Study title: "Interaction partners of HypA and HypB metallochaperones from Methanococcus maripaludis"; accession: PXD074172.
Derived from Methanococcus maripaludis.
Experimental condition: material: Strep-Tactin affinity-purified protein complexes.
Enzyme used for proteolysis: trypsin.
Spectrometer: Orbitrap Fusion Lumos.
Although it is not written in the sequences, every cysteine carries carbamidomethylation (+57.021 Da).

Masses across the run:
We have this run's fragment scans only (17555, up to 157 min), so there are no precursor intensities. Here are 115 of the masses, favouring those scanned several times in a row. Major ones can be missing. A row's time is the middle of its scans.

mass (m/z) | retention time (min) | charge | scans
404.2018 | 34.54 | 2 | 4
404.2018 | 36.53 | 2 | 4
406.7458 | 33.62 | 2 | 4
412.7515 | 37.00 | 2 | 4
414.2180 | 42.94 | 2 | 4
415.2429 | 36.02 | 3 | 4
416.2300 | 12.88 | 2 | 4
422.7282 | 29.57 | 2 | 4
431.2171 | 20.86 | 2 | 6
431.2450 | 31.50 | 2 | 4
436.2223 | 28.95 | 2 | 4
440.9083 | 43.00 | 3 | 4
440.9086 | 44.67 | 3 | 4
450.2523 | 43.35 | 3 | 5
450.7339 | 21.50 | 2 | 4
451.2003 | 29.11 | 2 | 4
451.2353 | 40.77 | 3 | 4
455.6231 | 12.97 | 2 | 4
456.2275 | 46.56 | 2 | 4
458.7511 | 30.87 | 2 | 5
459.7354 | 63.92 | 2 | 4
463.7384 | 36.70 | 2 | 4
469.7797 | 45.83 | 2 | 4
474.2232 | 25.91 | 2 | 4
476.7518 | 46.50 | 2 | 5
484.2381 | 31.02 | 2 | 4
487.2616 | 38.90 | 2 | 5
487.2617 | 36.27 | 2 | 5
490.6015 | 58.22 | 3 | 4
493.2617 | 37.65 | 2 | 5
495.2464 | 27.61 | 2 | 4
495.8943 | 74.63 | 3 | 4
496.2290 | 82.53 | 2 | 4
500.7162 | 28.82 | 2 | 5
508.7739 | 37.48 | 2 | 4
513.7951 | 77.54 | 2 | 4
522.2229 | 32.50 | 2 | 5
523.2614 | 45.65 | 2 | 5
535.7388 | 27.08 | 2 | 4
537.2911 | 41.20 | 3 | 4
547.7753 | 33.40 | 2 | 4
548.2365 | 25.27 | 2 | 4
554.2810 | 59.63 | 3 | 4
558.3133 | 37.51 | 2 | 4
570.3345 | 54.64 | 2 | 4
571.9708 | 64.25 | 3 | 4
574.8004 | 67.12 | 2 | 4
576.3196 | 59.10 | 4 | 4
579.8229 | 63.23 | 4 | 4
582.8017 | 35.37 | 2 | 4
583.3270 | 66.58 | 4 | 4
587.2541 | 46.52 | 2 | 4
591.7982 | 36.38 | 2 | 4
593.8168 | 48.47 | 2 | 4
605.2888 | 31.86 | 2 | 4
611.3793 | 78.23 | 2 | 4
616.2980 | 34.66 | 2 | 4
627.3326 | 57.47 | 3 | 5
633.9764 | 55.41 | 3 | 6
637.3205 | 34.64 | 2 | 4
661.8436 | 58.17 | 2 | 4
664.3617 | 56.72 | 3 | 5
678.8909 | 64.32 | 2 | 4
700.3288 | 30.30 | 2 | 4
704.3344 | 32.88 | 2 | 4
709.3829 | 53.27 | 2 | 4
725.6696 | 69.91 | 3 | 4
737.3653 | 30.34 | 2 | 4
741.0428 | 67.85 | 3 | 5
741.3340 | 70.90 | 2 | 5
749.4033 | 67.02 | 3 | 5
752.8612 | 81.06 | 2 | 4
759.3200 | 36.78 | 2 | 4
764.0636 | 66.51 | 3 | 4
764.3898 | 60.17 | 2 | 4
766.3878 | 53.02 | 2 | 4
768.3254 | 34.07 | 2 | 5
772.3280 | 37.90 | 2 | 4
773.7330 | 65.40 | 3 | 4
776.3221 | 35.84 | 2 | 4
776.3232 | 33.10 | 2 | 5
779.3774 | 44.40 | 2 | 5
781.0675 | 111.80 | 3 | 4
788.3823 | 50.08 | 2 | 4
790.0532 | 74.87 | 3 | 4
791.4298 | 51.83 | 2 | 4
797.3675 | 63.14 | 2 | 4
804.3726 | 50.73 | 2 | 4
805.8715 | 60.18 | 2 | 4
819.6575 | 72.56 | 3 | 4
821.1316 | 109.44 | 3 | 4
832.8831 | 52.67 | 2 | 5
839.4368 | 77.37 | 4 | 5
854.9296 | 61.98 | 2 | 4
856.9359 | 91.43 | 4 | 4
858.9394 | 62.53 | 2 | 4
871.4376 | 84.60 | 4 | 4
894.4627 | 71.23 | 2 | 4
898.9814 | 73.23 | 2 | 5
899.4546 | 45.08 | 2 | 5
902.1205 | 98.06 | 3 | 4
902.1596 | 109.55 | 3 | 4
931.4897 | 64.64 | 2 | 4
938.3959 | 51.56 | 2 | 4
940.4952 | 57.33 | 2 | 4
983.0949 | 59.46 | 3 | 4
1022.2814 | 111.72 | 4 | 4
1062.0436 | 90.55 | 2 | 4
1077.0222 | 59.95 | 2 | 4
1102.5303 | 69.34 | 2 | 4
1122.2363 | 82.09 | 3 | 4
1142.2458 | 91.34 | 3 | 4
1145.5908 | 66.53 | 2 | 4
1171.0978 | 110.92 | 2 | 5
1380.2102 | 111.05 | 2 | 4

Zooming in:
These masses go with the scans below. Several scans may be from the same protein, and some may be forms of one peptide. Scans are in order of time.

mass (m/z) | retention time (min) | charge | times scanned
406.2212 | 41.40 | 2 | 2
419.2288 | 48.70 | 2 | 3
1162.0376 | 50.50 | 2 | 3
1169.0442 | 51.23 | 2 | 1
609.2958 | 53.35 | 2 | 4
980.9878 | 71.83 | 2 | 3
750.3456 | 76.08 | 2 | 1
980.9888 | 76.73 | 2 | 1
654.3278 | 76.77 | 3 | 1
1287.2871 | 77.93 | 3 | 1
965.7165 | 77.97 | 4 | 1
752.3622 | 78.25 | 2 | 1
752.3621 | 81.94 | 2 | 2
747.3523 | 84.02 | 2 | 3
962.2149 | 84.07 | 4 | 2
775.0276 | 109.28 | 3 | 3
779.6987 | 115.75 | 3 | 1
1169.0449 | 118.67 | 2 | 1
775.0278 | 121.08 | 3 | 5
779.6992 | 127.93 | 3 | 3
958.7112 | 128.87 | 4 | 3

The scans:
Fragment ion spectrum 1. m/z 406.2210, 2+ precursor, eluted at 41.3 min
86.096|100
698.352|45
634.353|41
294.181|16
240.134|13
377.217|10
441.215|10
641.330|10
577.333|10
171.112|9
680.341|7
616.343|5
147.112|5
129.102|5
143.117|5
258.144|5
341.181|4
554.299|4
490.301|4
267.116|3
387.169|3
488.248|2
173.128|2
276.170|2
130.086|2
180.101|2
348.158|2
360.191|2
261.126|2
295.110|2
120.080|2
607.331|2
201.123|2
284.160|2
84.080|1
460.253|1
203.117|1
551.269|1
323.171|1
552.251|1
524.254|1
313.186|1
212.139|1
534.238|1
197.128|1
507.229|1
Top hit: IGSLM(+15.99)FK
Est. probability: 99%
Protein: S-layer protein (slp, Q6M088)
Marked peaks:
mz,ion
147.112,y1
294.181,y2
441.215,y3
554.299,y4
641.330,y5
698.352,y6
171.112,b2
258.144,b3
129.102,y1-H2O
130.086,y1-NH3
276.170,y2-H2O
377.217,y3-CH4SO
490.301,y4-CH4SO
577.333,y5-CH4SO
634.353,y6-CH4SO
680.341,y6-H2O
240.134,b3-H2O
143.117,a2
173.128,int. SL-CO
201.123,int. SL
261.126,int. LM(+15.99)
267.116,int. M(+15.99)F-CO
295.110,int. M(+15.99)F
348.158,int. SLM(+15.99)
84.080,K-NH3 immonium
86.096,L/I immonium
120.080,F immonium

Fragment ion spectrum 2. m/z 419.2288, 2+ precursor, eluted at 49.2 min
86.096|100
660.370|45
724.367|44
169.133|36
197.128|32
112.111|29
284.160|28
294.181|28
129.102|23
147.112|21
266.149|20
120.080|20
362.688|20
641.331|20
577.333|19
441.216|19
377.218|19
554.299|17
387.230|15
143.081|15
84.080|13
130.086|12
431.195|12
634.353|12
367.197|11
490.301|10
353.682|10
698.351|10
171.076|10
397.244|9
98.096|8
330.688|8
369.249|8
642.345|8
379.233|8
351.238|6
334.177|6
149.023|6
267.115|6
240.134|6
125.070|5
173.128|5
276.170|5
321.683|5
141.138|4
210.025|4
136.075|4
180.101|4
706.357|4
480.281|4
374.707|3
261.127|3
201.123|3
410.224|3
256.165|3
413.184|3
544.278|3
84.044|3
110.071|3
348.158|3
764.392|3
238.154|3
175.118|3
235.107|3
Top hit: (+26.02)-IGSLM(+15.99)FK
Est. probability: 40%
Runners-up: anything else (confidence 60%)
Protein: S-layer protein (slp, Q6M088), if the peptide is right
Marked peaks:
mz,ion
147.112,y1
294.181,y2
441.216,y3
554.299,y4
641.331,y5
698.351,y6
197.128,b2
284.160,b3
397.244,b4
544.278,b5
129.102,y1-H2O
130.086,y1-NH3
276.170,y2-H2O
377.218,y3-CH4SO
490.301,y4-CH4SO
577.333,y5-CH4SO
634.353,y6-CH4SO
266.149,b3-H2O
379.233,b4-H2O
480.281,b5-CH4SO
112.111,a1
169.133,a2
256.165,a3
369.249,a4
387.230,parent-CH4SO²⁺
410.224,parent-H2O²⁺
173.128,int. SL-CO
201.123,int. SL
261.127,int. LM(+15.99)
348.158,int. SLM(+15.99)
84.080,K-NH3 immonium
86.096,L/I immonium
120.080,F immonium

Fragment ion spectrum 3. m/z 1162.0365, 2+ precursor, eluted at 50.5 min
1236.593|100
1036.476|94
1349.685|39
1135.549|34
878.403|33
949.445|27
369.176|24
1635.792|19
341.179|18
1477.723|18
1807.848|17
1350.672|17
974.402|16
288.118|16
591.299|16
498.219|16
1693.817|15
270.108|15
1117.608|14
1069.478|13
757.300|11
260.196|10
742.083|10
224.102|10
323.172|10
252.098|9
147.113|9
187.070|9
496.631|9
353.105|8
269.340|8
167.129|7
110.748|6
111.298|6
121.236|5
Top hit: EGTVEDGSAQITVSASAESDEIK
Est. probability: 99%
Protein: S-layer protein (slp, Q6M088)
Marked peaks:
mz,ion
147.113,y1
260.196,y2
591.299,y5
878.403,y8
949.445,y9
1036.476,y10
1135.549,y11
1236.593,y12
1349.685,y13
1477.723,y14
1635.792,y16
1807.848,y18
187.070,b2
288.118,b3
974.402,b10
270.108,b3-H2O
369.176,b4-H2O
498.219,b5-H2O
757.300,b8-H2O
1069.478,b11-H2O

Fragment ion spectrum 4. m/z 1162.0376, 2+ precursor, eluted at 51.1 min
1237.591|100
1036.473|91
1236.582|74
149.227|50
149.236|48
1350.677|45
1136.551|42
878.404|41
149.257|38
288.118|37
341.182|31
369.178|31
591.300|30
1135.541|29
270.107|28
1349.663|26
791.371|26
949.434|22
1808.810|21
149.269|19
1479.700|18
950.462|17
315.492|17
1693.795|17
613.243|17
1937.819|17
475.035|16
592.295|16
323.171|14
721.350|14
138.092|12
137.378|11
The same precursor as scan 3. The peaks in common include that scan's b3, y5, y8, y9, y10, y11, y12 and y13.
Top hit: EGTVEDGSAQITVSASAESDEIK
Est. probability: 90%
Protein: S-layer protein (slp, Q6M088)
Marked peaks:
mz,ion
591.300,y5
791.371,y7
878.404,y8
949.434,y9
1036.473,y10
1135.541,y11
1236.582,y12
1349.663,y13
288.118,b3
270.107,b3-H2O
369.178,b4-H2O
613.243,b6-H2O
1237.591,y12 iso1

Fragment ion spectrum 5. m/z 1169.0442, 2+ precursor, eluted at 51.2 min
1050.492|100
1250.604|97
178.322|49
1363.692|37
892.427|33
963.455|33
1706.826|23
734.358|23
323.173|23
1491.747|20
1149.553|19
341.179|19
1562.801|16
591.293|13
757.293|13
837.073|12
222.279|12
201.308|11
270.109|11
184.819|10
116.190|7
Against scan 4, this peptide measures about 14.01 Da heavier. The peaks in common include scan 4's y5. Moved by the same mass: scan 4's y8 to 892.427, y9 to 963.455, y10 to 1050.492, y11 to 1149.553, y12 to 1250.604.
Top hit: EGTVEDGSAQITVSASAE(+14.02)SDEIK
Est. probability: 85%
Runners-up: anything else (confidence 15%)
Protein: S-layer protein (slp, Q6M088)
Marked peaks:
mz,ion
591.293,y5
734.358,y6
892.427,y8
963.455,y9
1050.492,y10
1149.553,y11
1250.604,y12
1363.692,y13
1491.747,y14
1562.801,y15
1706.826,y17
270.109,b3-H2O
757.293,b8-H2O

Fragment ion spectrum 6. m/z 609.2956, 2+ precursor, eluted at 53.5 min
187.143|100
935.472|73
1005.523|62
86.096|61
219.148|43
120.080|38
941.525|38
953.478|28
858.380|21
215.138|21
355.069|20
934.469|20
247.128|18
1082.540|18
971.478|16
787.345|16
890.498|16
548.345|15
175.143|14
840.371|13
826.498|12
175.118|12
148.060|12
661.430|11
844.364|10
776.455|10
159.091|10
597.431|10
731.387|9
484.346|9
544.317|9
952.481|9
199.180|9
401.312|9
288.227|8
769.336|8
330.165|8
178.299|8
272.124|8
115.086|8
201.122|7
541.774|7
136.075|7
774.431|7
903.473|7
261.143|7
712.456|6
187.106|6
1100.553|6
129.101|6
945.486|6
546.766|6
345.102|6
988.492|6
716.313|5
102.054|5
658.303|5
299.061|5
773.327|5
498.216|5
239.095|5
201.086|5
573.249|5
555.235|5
Top hit: AATEEAAEALIE
Est. probability: 75%
Runners-up: anything else (confidence 25%)
Protein: a variant or close relative of S-layer protein (slp, Q6M088), if the peptide is right
Marked peaks:
mz,ion
148.060,y1
261.143,y2
573.249,b6
773.327,b8
844.364,b9
555.235,b6-H2O
115.086,a2
86.096,L/I immonium
102.054,E immonium

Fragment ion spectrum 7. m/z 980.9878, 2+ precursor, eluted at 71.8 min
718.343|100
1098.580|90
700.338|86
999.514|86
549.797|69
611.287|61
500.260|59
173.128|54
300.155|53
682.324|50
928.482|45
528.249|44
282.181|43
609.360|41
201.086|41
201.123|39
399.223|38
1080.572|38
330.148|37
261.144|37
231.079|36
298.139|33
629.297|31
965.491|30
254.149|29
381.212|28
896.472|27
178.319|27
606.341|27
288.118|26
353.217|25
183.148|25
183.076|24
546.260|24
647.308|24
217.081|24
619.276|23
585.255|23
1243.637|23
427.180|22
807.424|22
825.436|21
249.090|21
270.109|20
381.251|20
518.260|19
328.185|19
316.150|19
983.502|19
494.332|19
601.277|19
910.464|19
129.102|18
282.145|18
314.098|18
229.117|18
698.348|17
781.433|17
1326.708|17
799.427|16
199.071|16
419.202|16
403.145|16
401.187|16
Top hit: EAVVM(+15.99)TAPIAVLDTEASLD
Est. probability: 99%
Protein: a variant or close relative of S-layer protein (slp, Q6M088)
Marked peaks:
mz,ion
1243.637,y12
201.086,b2
300.155,b3
399.223,b4
546.260,b5
647.308,b6
718.343,b7
928.482,b9
999.514,b10
1098.580,b11
1326.708,b13
229.117,y2-H2O
316.150,y3-H2O
183.076,b2-H2O
282.145,b3-H2O
381.212,b4-H2O
528.249,b5-H2O
629.297,b6-H2O
700.338,b7-H2O
910.464,b9-H2O
1080.572,b11-H2O
518.260,a5
173.128,int. SL-CO
199.071,int. DT-H2O
201.123,int. SL
217.081,int. DT
231.079,int. M(+15.99)T-H2O
249.090,int. M(+15.99)T
270.109,int. EAS-H2O
282.181,int. API
288.118,int. EAS
328.185,int. VLD
353.217,int. APIA
381.251,int. PIAV
494.332,int. PIAVL
609.360,int. PIAVLD

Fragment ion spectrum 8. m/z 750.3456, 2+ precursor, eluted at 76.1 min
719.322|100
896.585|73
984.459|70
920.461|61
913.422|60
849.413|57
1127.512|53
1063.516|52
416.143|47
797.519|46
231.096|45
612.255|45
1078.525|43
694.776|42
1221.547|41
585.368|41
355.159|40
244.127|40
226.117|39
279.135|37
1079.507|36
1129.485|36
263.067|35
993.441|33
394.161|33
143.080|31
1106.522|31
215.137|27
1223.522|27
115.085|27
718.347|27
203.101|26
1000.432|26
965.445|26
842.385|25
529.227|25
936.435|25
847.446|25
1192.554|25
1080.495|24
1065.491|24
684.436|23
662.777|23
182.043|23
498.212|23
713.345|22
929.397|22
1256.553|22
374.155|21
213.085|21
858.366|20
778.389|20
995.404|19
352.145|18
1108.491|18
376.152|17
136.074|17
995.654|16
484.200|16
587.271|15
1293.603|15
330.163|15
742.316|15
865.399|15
Top hit: AATEEAAEALIEM(+15.99)L, carrying a sodium ion in place of a proton (+21.982 Da) at an undetermined site
Est. probability: 35%
Runners-up: anything else (confidence 65%)
Protein: a variant or close relative of S-layer protein (slp, Q6M088), if the peptide is right
Marked peaks:
mz,ion
279.135,y2
1127.512,y10
1256.553,y11
143.080,b2
244.127,b3
1221.547,b12
215.137,y2-CH4SO
1063.516,y10-CH4SO
1192.554,y11-CH4SO
1293.603,y12-CH4SO
226.117,b3-H2O
355.159,b4-H2O
484.200,b5-H2O
115.085,a2
718.347,parent-CH4SO²⁺

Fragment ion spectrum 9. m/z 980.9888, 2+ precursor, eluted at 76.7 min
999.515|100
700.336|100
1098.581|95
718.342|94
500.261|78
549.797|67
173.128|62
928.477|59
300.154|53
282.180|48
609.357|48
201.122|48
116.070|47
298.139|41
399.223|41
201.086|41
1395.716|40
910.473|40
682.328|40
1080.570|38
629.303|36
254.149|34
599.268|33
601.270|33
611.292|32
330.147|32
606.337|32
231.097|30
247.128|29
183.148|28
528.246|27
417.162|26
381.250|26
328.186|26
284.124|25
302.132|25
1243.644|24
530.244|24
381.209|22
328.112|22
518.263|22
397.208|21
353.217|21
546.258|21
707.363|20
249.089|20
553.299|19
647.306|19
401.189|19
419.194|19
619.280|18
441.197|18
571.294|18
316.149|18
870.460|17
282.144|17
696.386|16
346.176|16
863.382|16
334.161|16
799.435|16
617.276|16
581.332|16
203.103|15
The same precursor as scan 7, but 5 min later. Shared peaks include scan 7's b4, b5, b6, b7, b9, b10, b11 and y12.
Top hit: EAVVM(+15.99)TAPIAVLDTEASLD
Est. probability: 99%
Protein: a variant or close relative of S-layer protein (slp, Q6M088)
Marked peaks:
mz,ion
247.128,y2
334.161,y3
1243.644,y12
201.086,b2
300.154,b3
399.223,b4
546.258,b5
647.306,b6
718.342,b7
928.477,b9
999.515,b10
1098.581,b11
316.149,y3-H2O
617.276,y6-H2O
282.144,b3-H2O
381.209,b4-H2O
528.246,b5-H2O
700.336,b7-H2O
910.473,b9-H2O
1080.570,b11-H2O
518.263,a5
173.128,int. SL-CO
201.122,int. SL
203.103,int. TE-CO
231.097,int. TE
249.089,int. M(+15.99)T
282.180,int. API
284.124,int. TEA-H2O
302.132,int. TEA
328.186,int. VLD
346.176,int. VVM(+15.99)
353.217,int. APIA
381.250,int. PIAV
417.162,int. DTEA
419.194,int. VM(+15.99)TA
609.357,int. PIAVLD

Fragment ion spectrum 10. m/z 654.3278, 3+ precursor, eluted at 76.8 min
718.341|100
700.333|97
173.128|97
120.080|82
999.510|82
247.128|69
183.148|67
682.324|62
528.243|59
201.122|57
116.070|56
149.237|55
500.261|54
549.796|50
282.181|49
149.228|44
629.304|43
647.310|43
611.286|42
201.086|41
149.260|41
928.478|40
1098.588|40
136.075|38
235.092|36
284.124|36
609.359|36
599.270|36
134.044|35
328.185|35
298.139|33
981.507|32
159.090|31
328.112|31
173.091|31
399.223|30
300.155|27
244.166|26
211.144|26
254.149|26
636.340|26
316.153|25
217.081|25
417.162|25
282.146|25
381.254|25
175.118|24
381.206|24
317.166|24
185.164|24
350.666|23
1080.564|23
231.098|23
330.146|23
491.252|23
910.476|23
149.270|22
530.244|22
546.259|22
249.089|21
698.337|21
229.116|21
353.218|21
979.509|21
The same neutral mass as scan 7, in a different charge state, but 5 min later. Recurring here: scan 7's b3, b4, b5, b6, b7, b9, b10 and b11.
Top hit: EAVVM(+15.99)TAPIAVLDTEASLD
Est. probability: 99%
Protein: a variant or close relative of S-layer protein (slp, Q6M088)
Marked peaks:
mz,ion
134.044,y1
247.128,y2
201.086,b2
300.155,b3
399.223,b4
546.259,b5
647.310,b6
718.341,b7
928.478,b9
999.510,b10
1098.588,b11
229.116,y2-H2O
316.153,y3-H2O
282.146,b3-H2O
381.206,b4-H2O
528.243,b5-H2O
629.304,b6-H2O
700.333,b7-H2O
910.476,b9-H2O
981.507,b10-H2O
1080.564,b11-H2O
173.091,a2
282.181,int. API
328.185,int. VLD
353.218,int. APIA
417.162,int. DTEA
609.359,int. PIAVLD

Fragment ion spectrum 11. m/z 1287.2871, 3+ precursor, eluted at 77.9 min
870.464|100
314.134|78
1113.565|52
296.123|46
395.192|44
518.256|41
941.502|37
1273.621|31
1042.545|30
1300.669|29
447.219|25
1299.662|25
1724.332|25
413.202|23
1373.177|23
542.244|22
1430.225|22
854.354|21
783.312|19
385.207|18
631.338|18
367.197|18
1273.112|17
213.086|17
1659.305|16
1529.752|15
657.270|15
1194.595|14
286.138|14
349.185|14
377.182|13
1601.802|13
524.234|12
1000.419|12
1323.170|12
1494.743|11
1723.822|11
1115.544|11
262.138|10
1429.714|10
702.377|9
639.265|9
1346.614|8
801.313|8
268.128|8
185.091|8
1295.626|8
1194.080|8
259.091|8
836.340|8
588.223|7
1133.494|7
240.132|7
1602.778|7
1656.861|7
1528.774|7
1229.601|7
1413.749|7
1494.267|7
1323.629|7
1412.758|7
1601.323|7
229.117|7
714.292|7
Top hit: E(+14.02)GTVE(+14.02)DGSAQITVSASAESDEIKDLWATAPAAIAGQDK
Est. probability: 20%
Runners-up: EGTVE(+14.02)D(+14.02)GSAQITVSASAESDEIKDLWATAPAAIAGQDK (confidence 10%); E(+14.02)GTVED(+14.02)GSAQITVSASAESDEIKDLWATAPAAIAGQDK (confidence 5%); anything else (confidence 65%)
The peaks do not settle the modification site.
Protein: S-layer protein (slp, Q6M088), if the peptide is right
Marked peaks (first sequence):
mz,ion
262.138,y2
447.219,y4
518.256,y5
631.338,y6
702.377,y7
870.464,y9
941.502,y10
1042.545,y11
1299.662,y13
1412.758,y14
1194.080,y23²⁺
1229.601,y24²⁺
1273.112,y25²⁺
1373.177,y27²⁺
1429.714,y28²⁺
240.132,int. APA
1273.621,y25²⁺ iso1
1300.669,y13 iso1
1413.749,y14 iso1
1430.225,y28²⁺ iso1

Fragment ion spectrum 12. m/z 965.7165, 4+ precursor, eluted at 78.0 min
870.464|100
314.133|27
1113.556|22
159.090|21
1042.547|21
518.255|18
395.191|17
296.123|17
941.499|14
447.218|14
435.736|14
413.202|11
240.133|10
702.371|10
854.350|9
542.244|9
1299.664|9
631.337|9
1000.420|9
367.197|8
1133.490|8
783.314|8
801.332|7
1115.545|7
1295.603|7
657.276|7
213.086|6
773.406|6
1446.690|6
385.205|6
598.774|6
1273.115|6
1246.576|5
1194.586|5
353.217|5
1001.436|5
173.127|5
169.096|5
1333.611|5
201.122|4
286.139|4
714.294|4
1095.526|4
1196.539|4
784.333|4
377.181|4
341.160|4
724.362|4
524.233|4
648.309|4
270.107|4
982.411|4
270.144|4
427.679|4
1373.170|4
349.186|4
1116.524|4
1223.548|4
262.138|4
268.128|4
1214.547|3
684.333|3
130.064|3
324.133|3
Top hit: no peptide assigned

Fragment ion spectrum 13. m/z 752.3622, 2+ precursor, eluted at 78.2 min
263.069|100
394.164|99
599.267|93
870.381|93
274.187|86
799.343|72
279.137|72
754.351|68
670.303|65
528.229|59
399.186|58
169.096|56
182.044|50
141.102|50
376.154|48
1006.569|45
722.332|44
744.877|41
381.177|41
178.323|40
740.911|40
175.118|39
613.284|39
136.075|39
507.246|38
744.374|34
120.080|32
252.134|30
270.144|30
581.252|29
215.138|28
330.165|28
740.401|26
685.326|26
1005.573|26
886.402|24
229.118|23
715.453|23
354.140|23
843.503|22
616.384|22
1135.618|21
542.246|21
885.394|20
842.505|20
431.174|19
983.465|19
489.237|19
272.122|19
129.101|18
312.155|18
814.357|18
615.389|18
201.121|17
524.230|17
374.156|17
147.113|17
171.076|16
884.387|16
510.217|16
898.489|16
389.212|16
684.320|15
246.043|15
Top hit: (+26.02)-AATEEAAEALIEM(+15.99)L
Est. probability: 90%
Protein: a variant or close relative of S-layer protein (slp, Q6M088)
Marked peaks:
mz,ion
279.137,y2
169.096,b2
270.144,b3
399.186,b4
528.229,b5
599.267,b6
670.303,b7
799.343,b8
870.381,b9
983.465,b10
215.138,y2-CH4SO
252.134,b3-H2O
381.177,b4-H2O
510.217,b5-H2O
581.252,b6-H2O
141.102,a2
272.122,int. EAA
431.174,int. ATEE

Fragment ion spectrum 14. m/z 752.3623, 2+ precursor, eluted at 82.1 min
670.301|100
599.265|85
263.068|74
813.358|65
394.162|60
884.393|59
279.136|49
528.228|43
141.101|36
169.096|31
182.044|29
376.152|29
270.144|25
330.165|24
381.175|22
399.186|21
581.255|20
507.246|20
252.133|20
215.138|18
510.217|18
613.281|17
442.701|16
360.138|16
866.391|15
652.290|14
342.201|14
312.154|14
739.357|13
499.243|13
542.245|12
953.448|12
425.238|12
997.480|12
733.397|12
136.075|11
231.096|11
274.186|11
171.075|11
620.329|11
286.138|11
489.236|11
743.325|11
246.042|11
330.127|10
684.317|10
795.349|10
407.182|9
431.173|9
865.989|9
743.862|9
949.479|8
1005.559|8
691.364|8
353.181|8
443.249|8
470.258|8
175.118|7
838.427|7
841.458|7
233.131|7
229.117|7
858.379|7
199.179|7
Same precursor as scan 13, but 4 min later. The peaks in common include that scan's b2, b3, b4, b5, b6, b7 and y2.
Top hit: (+26.02)-AATEEAAEALIEM(+15.99)L
Est. probability: 90%
Protein: a variant or close relative of S-layer protein (slp, Q6M088)
Marked peaks:
mz,ion
279.136,y2
169.096,b2
270.144,b3
399.186,b4
528.228,b5
599.265,b6
670.301,b7
215.138,y2-CH4SO
841.458,y8-CH4SO
252.133,b3-H2O
381.175,b4-H2O
510.217,b5-H2O
581.255,b6-H2O
652.290,b7-H2O
141.101,a2
330.127,int. EEA
360.138,int. TEE
431.173,int. ATEE

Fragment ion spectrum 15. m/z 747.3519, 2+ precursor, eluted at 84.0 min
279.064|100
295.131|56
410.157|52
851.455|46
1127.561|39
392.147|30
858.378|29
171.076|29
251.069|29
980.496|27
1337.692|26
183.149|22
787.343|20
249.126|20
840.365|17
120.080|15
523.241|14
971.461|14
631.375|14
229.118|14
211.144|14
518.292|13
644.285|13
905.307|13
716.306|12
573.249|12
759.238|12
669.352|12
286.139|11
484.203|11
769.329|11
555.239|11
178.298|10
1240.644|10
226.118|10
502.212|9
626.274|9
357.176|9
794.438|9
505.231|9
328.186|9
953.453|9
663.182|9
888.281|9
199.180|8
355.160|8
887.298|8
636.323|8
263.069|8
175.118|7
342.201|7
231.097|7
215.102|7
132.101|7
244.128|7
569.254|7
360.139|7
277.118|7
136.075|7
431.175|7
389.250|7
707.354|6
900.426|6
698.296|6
Top hit: AATEEAAEALIEM(+31.99)L
Est. probability: 40%
Runners-up: anything else (confidence 60%)
Protein: a variant or close relative of S-layer protein (slp, Q6M088), if the peptide is right
Marked peaks:
mz,ion
132.101,y1
295.131,y2
244.128,b3
502.212,b5
573.249,b6
644.285,b7
277.118,y2-H2O
226.118,b3-H2O
355.160,b4-H2O
484.203,b5-H2O
555.239,b6-H2O
626.274,b7-H2O

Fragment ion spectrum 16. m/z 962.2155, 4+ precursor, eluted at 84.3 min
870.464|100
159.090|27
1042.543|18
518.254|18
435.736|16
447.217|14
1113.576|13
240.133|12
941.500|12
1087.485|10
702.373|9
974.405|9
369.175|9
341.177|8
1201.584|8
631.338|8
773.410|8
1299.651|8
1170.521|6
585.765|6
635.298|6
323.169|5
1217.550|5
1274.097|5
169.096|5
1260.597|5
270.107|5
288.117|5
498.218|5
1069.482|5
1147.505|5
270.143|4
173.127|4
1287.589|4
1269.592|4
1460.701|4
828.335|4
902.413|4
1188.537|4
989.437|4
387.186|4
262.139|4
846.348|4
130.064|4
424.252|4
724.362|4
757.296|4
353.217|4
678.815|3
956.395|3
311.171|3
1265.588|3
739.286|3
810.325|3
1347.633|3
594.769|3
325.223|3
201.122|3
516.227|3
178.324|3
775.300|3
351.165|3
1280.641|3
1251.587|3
Top hit: EGTVEDGSAQITVSASAE(+14.02)SDEIKDLWATAPAAIAGQDK
Est. probability: 30%
Runners-up: EGTVEDGSAQITVSASAESDE(+14.02)IKDLWATAPAAIAGQDK (confidence 30%); EGTVEDGSAQITVSASAESD(+14.02)EIKDLWATAPAAIAGQDK (confidence 10%); EGTVEDGSAQITVSASAESDEIKD(+14.02)LWATAPAAIAGQDK (confidence 10%); anything else (confidence 20%)
The peaks do not settle the modification site.
Protein: S-layer protein (slp, Q6M088)
Marked peaks (first sequence):
mz,ion
262.139,y2
447.217,y4
518.254,y5
631.338,y6
702.373,y7
773.410,y8
870.464,y9
435.736,y9²⁺
941.500,y10
1042.543,y11
1113.576,y12
1299.651,y13
288.117,b3
387.186,b4
516.227,b5
775.300,b8
846.348,b9
974.405,b10
1087.485,b11
1188.537,b12
1287.589,b13
1217.550,b24²⁺
1274.097,b25²⁺
270.107,b3-H2O
369.175,b4-H2O
498.218,b5-H2O
757.296,b8-H2O
828.335,b9-H2O
956.395,b10-H2O
1069.482,b11-H2O
1170.521,b12-H2O
1269.592,b13-H2O
1265.588,b25-NH3²⁺
169.096,int. AP
173.127,int. TV-CO
201.122,int. TV
240.133,int. APA
270.143,int. TAP
311.171,int. APAA
353.217,int. PAAI
424.252,int. PAAIA
159.090,W immonium

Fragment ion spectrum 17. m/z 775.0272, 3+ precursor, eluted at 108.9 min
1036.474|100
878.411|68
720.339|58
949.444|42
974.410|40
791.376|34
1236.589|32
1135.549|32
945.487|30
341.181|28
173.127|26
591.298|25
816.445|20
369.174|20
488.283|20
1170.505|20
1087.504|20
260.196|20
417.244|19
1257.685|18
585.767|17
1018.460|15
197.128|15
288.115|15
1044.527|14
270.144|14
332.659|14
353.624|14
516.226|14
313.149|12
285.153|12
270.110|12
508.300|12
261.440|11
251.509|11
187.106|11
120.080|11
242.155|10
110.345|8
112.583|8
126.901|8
Same neutral mass as scan 4, in a different charge state, but 58 min later. The peaks in common include scan 4's b3, y5, y7, y8, y9, y10, y11 and y12.
Top hit: EGTVEDGSAQITVSASAESDEIK
Est. probability: 99%
Protein: S-layer protein (slp, Q6M088)
Marked peaks:
mz,ion
260.196,y2
591.298,y5
720.339,y6
791.376,y7
878.411,y8
949.444,y9
1036.474,y10
1135.549,y11
1236.589,y12
288.115,b3
516.226,b5
974.410,b10
1087.504,b11
1018.460,y10-H2O
270.110,b3-H2O
369.174,b4-H2O
1170.505,b12-H2O
187.106,int. VS

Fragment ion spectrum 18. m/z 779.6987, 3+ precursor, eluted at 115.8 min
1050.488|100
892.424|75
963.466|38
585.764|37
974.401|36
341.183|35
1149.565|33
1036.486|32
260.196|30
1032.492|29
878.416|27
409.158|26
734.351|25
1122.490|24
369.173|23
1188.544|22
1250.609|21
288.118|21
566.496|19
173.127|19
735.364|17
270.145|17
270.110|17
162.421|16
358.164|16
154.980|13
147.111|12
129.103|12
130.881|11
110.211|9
Top hit: EGTVEDGSAQITVSASAE(+14.02)SDEIK
Est. probability: 15%
Runners-up: EGTVEDGSAQITVSASAESDE(+14.02)IK (confidence 15%); EGTVEDGSAQITVSASAESD(+14.02)EIK (confidence 5%); anything else (confidence 65%)
The peaks do not settle the modification site.
Protein: S-layer protein (slp, Q6M088), if the peptide is right
Marked peaks (first sequence):
mz,ion
147.111,y1
260.196,y2
734.351,y6
892.424,y8
963.466,y9
1050.488,y10
1149.565,y11
1250.609,y12
288.118,b3
974.401,b10
1188.544,b12
129.103,y1-H2O
1032.492,y10-H2O
270.110,b3-H2O
369.173,b4-H2O

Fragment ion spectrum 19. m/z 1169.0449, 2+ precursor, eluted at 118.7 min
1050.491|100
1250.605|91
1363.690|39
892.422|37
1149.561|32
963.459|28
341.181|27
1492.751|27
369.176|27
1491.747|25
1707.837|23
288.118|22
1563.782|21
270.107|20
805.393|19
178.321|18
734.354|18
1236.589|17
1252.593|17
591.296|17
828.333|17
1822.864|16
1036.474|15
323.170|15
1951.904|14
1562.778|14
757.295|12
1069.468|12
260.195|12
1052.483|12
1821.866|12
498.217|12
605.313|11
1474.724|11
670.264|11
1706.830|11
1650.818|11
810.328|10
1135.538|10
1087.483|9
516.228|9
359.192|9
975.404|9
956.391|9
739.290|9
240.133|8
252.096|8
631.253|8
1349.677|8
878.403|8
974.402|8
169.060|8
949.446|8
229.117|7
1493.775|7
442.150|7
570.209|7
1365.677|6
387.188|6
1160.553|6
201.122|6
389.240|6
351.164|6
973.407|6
The same precursor as scan 5, but 67 min later. Recurring here: scan 5's y9, y10, y11, y12, y13, y14, y15 and y17.
Top hit: EGTVEDGSAQITVSASAE(+14.02)SDEIK
Est. probability: 75%
Runners-up: EGTVEDGSAQITVSASAESD(+14.02)EIK (confidence 10%); anything else (confidence 15%)
The peaks do not settle the modification site.
Protein: S-layer protein (slp, Q6M088)
Marked peaks (first sequence):
mz,ion
260.195,y2
389.240,y3
591.296,y5
734.354,y6
805.393,y7
892.422,y8
963.459,y9
1050.491,y10
1149.561,y11
1250.605,y12
1363.690,y13
1491.747,y14
1562.778,y15
1706.830,y17
1821.866,y18
288.118,b3
387.188,b4
516.228,b5
631.253,b6
974.402,b10
1087.483,b11
1474.724,y14-NH3
169.060,b2-H2O
270.107,b3-H2O
369.176,b4-H2O
498.217,b5-H2O
670.264,b7-H2O
757.295,b8-H2O
828.333,b9-H2O
956.391,b10-H2O
1069.468,b11-H2O
359.192,a4
201.122,int. TV
229.117,int. VE
975.404,b10 iso1
1492.751,y14 iso1
1563.782,y15 iso1
1822.864,y18 iso1

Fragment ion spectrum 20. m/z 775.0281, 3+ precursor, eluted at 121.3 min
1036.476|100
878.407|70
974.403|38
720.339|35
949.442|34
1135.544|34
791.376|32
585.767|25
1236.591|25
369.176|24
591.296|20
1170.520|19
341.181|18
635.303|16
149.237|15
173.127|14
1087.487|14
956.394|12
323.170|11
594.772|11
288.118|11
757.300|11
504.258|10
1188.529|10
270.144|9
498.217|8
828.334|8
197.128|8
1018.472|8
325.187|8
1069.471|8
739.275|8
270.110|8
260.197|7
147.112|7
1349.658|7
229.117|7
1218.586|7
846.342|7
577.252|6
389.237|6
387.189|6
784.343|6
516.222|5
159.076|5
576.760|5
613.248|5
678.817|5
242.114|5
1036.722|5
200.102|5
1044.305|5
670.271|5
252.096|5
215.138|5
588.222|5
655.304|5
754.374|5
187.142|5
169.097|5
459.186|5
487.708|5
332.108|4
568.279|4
The same neutral mass as scan 4, in a different charge state, but 70 min later. Shared peaks include scan 4's b3, y5, y7, y8, y9, y10, y11 and y12.
Top hit: EGTVEDGSAQITVSASAESDEIK
Est. probability: 99%
Protein: S-layer protein (slp, Q6M088)
Marked peaks:
mz,ion
147.112,y1
260.197,y2
389.237,y3
591.296,y5
720.339,y6
791.376,y7
878.407,y8
949.442,y9
1036.476,y10
1135.544,y11
568.279,y11²⁺
1236.591,y12
288.118,b3
387.189,b4
846.342,b9
974.403,b10
1087.487,b11
1188.529,b12
1218.586,y12-H2O
270.110,b3-H2O
369.176,b4-H2O
498.217,b5-H2O
613.248,b6-H2O
670.271,b7-H2O
757.300,b8-H2O
828.334,b9-H2O
956.394,b10-H2O
1069.471,b11-H2O
1170.520,b12-H2O
159.076,a2
187.142,int. IT-CO
197.128,int. IT-H2O
200.102,int. AQ
215.138,int. IT
229.117,int. VE
332.108,int. ESD

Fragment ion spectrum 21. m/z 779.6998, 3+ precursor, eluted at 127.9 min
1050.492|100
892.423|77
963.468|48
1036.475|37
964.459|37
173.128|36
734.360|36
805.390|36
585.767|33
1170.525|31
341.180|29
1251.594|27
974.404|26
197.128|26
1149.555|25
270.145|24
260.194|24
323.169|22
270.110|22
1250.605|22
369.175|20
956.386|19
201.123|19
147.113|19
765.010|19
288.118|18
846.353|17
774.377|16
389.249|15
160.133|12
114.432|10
Top hit: EGTVEDGSAQITVSASAE(+14.02)SDEIK
Est. probability: 35%
Runners-up: EGTVEDGSAQITVSASAESDE(+14.02)IK (confidence 35%); EGTVEDGSAQITVSASAESD(+14.02)EIK (confidence 15%)
The peaks do not settle the modification site.
Protein: S-layer protein (slp, Q6M088)
Marked peaks (first sequence):
mz,ion
147.113,y1
260.194,y2
734.360,y6
805.390,y7
892.423,y8
963.468,y9
1050.492,y10
1149.555,y11
1250.605,y12
288.118,b3
846.353,b9
974.404,b10
270.110,b3-H2O
369.175,b4-H2O
956.386,b10-H2O
1170.525,b12-H2O
173.128,int. TV-CO
201.123,int. TV

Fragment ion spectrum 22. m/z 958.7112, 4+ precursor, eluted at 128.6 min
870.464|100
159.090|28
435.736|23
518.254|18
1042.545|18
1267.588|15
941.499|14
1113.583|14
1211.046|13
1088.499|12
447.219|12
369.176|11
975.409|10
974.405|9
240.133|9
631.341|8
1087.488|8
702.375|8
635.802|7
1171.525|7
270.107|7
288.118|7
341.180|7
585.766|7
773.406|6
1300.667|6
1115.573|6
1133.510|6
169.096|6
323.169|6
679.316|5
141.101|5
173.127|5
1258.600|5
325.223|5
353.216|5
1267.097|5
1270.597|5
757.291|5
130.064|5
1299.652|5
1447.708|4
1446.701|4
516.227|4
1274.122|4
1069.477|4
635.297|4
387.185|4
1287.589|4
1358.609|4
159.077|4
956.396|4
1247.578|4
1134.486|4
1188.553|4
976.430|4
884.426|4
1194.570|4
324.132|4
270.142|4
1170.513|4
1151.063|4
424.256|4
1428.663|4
Compared with scan 20, the neutral mass is about 1508.75 Da heavier. Shared peaks include scan 20's b3, b4, b10 and b11.
Top hit: EGTVEDGSAQITVSASAESDEIKDLWATAPAAIAGQDK
Est. probability: 90%
Protein: S-layer protein (slp, Q6M088)
Marked peaks:
mz,ion
447.219,y4
518.254,y5
631.341,y6
702.375,y7
773.406,y8
870.464,y9
435.736,y9²⁺
941.499,y10
1042.545,y11
1113.583,y12
1299.652,y13
288.118,b3
387.185,b4
516.227,b5
974.405,b10
1087.488,b11
1287.589,b13
1267.097,b25²⁺
270.107,b3-H2O
369.176,b4-H2O
757.291,b8-H2O
956.396,b10-H2O
1069.477,b11-H2O
1170.513,b12-H2O
1428.663,b15-NH3
159.077,a2
141.101,int. AP-CO
169.096,int. AP
240.133,int. APA
270.142,int. TAP
341.180,int. ATAP
353.216,int. PAAI
424.256,int. PAAIA
159.090,W immonium
975.409,b10 iso1
1300.667,y13 iso1

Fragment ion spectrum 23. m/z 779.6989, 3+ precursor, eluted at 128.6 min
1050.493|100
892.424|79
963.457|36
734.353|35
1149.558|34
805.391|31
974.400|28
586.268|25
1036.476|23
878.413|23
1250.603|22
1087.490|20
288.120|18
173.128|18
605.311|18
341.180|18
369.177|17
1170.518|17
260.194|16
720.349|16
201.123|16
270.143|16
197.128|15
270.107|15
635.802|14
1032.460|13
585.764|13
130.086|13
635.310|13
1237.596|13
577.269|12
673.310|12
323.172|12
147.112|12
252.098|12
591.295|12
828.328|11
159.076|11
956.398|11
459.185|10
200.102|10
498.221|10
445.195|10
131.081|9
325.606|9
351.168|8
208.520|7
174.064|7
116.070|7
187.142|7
Top hit: no confident match

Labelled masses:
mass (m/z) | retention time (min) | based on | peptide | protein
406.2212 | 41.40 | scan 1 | IGSLM(+15.99)FK | slp
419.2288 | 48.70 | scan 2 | (+26.02)-IGSLM(+15.99)FK (only a guess) | slp, if the peptide is right
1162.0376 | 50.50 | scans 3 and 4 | EGTVEDGSAQITVSASAESDEIK | slp
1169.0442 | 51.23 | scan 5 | EGTVEDGSAQITVSASAE(+14.02)SDEIK | slp
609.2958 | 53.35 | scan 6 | AATEEAAEALIE (uncertain) | a variant or close relative of slp, if the peptide is right
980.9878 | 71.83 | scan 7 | EAVVM(+15.99)TAPIAVLDTEASLD | a variant or close relative of slp
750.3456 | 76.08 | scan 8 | AATEEAAEALIEM(+15.99)L plus a sodium ion in place of a proton (+21.982 Da), site not determined (only a guess) | a variant or close relative of slp, if the peptide is right
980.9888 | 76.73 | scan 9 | EAVVM(+15.99)TAPIAVLDTEASLD | a variant or close relative of slp
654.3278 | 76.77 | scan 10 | EAVVM(+15.99)TAPIAVLDTEASLD | a variant or close relative of slp
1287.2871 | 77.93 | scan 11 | E(+14.02)GTVE(+14.02)DGSAQITVSASAESDEIKDLWATAPAAIAGQDK (only a guess) | slp, if the peptide is right
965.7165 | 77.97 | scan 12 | not assigned | -
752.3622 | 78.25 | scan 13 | (+26.02)-AATEEAAEALIEM(+15.99)L | a variant or close relative of slp
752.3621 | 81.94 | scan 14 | (+26.02)-AATEEAAEALIEM(+15.99)L | a variant or close relative of slp
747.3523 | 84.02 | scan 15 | AATEEAAEALIEM(+31.99)L (only a guess) | a variant or close relative of slp, if the peptide is right
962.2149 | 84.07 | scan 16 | EGTVEDGSAQITVSASAE(+14.02)SDEIKDLWATAPAAIAGQDK (site uncertain) | slp
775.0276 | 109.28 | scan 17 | EGTVEDGSAQITVSASAESDEIK | slp
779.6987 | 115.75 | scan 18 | EGTVEDGSAQITVSASAE(+14.02)SDEIK (only a guess) | slp, if the peptide is right
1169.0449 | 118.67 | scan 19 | EGTVEDGSAQITVSASAE(+14.02)SDEIK (site uncertain) | slp
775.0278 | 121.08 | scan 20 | EGTVEDGSAQITVSASAESDEIK | slp
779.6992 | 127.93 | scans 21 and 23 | EGTVEDGSAQITVSASAE(+14.02)SDEIK (site uncertain) | slp
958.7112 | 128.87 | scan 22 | EGTVEDGSAQITVSASAESDEIKDLWATAPAAIAGQDK | slp

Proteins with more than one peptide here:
- Scans 1, 3, 4, 5, 7, 9, 10, 13, 14, 16, 17, 19, 20, 21 and 22: 5 peptides of S-layer protein (slp, Q6M088) or of its close relatives. Scans 2, 6, 8, 11, 15 and 18 may belong here too.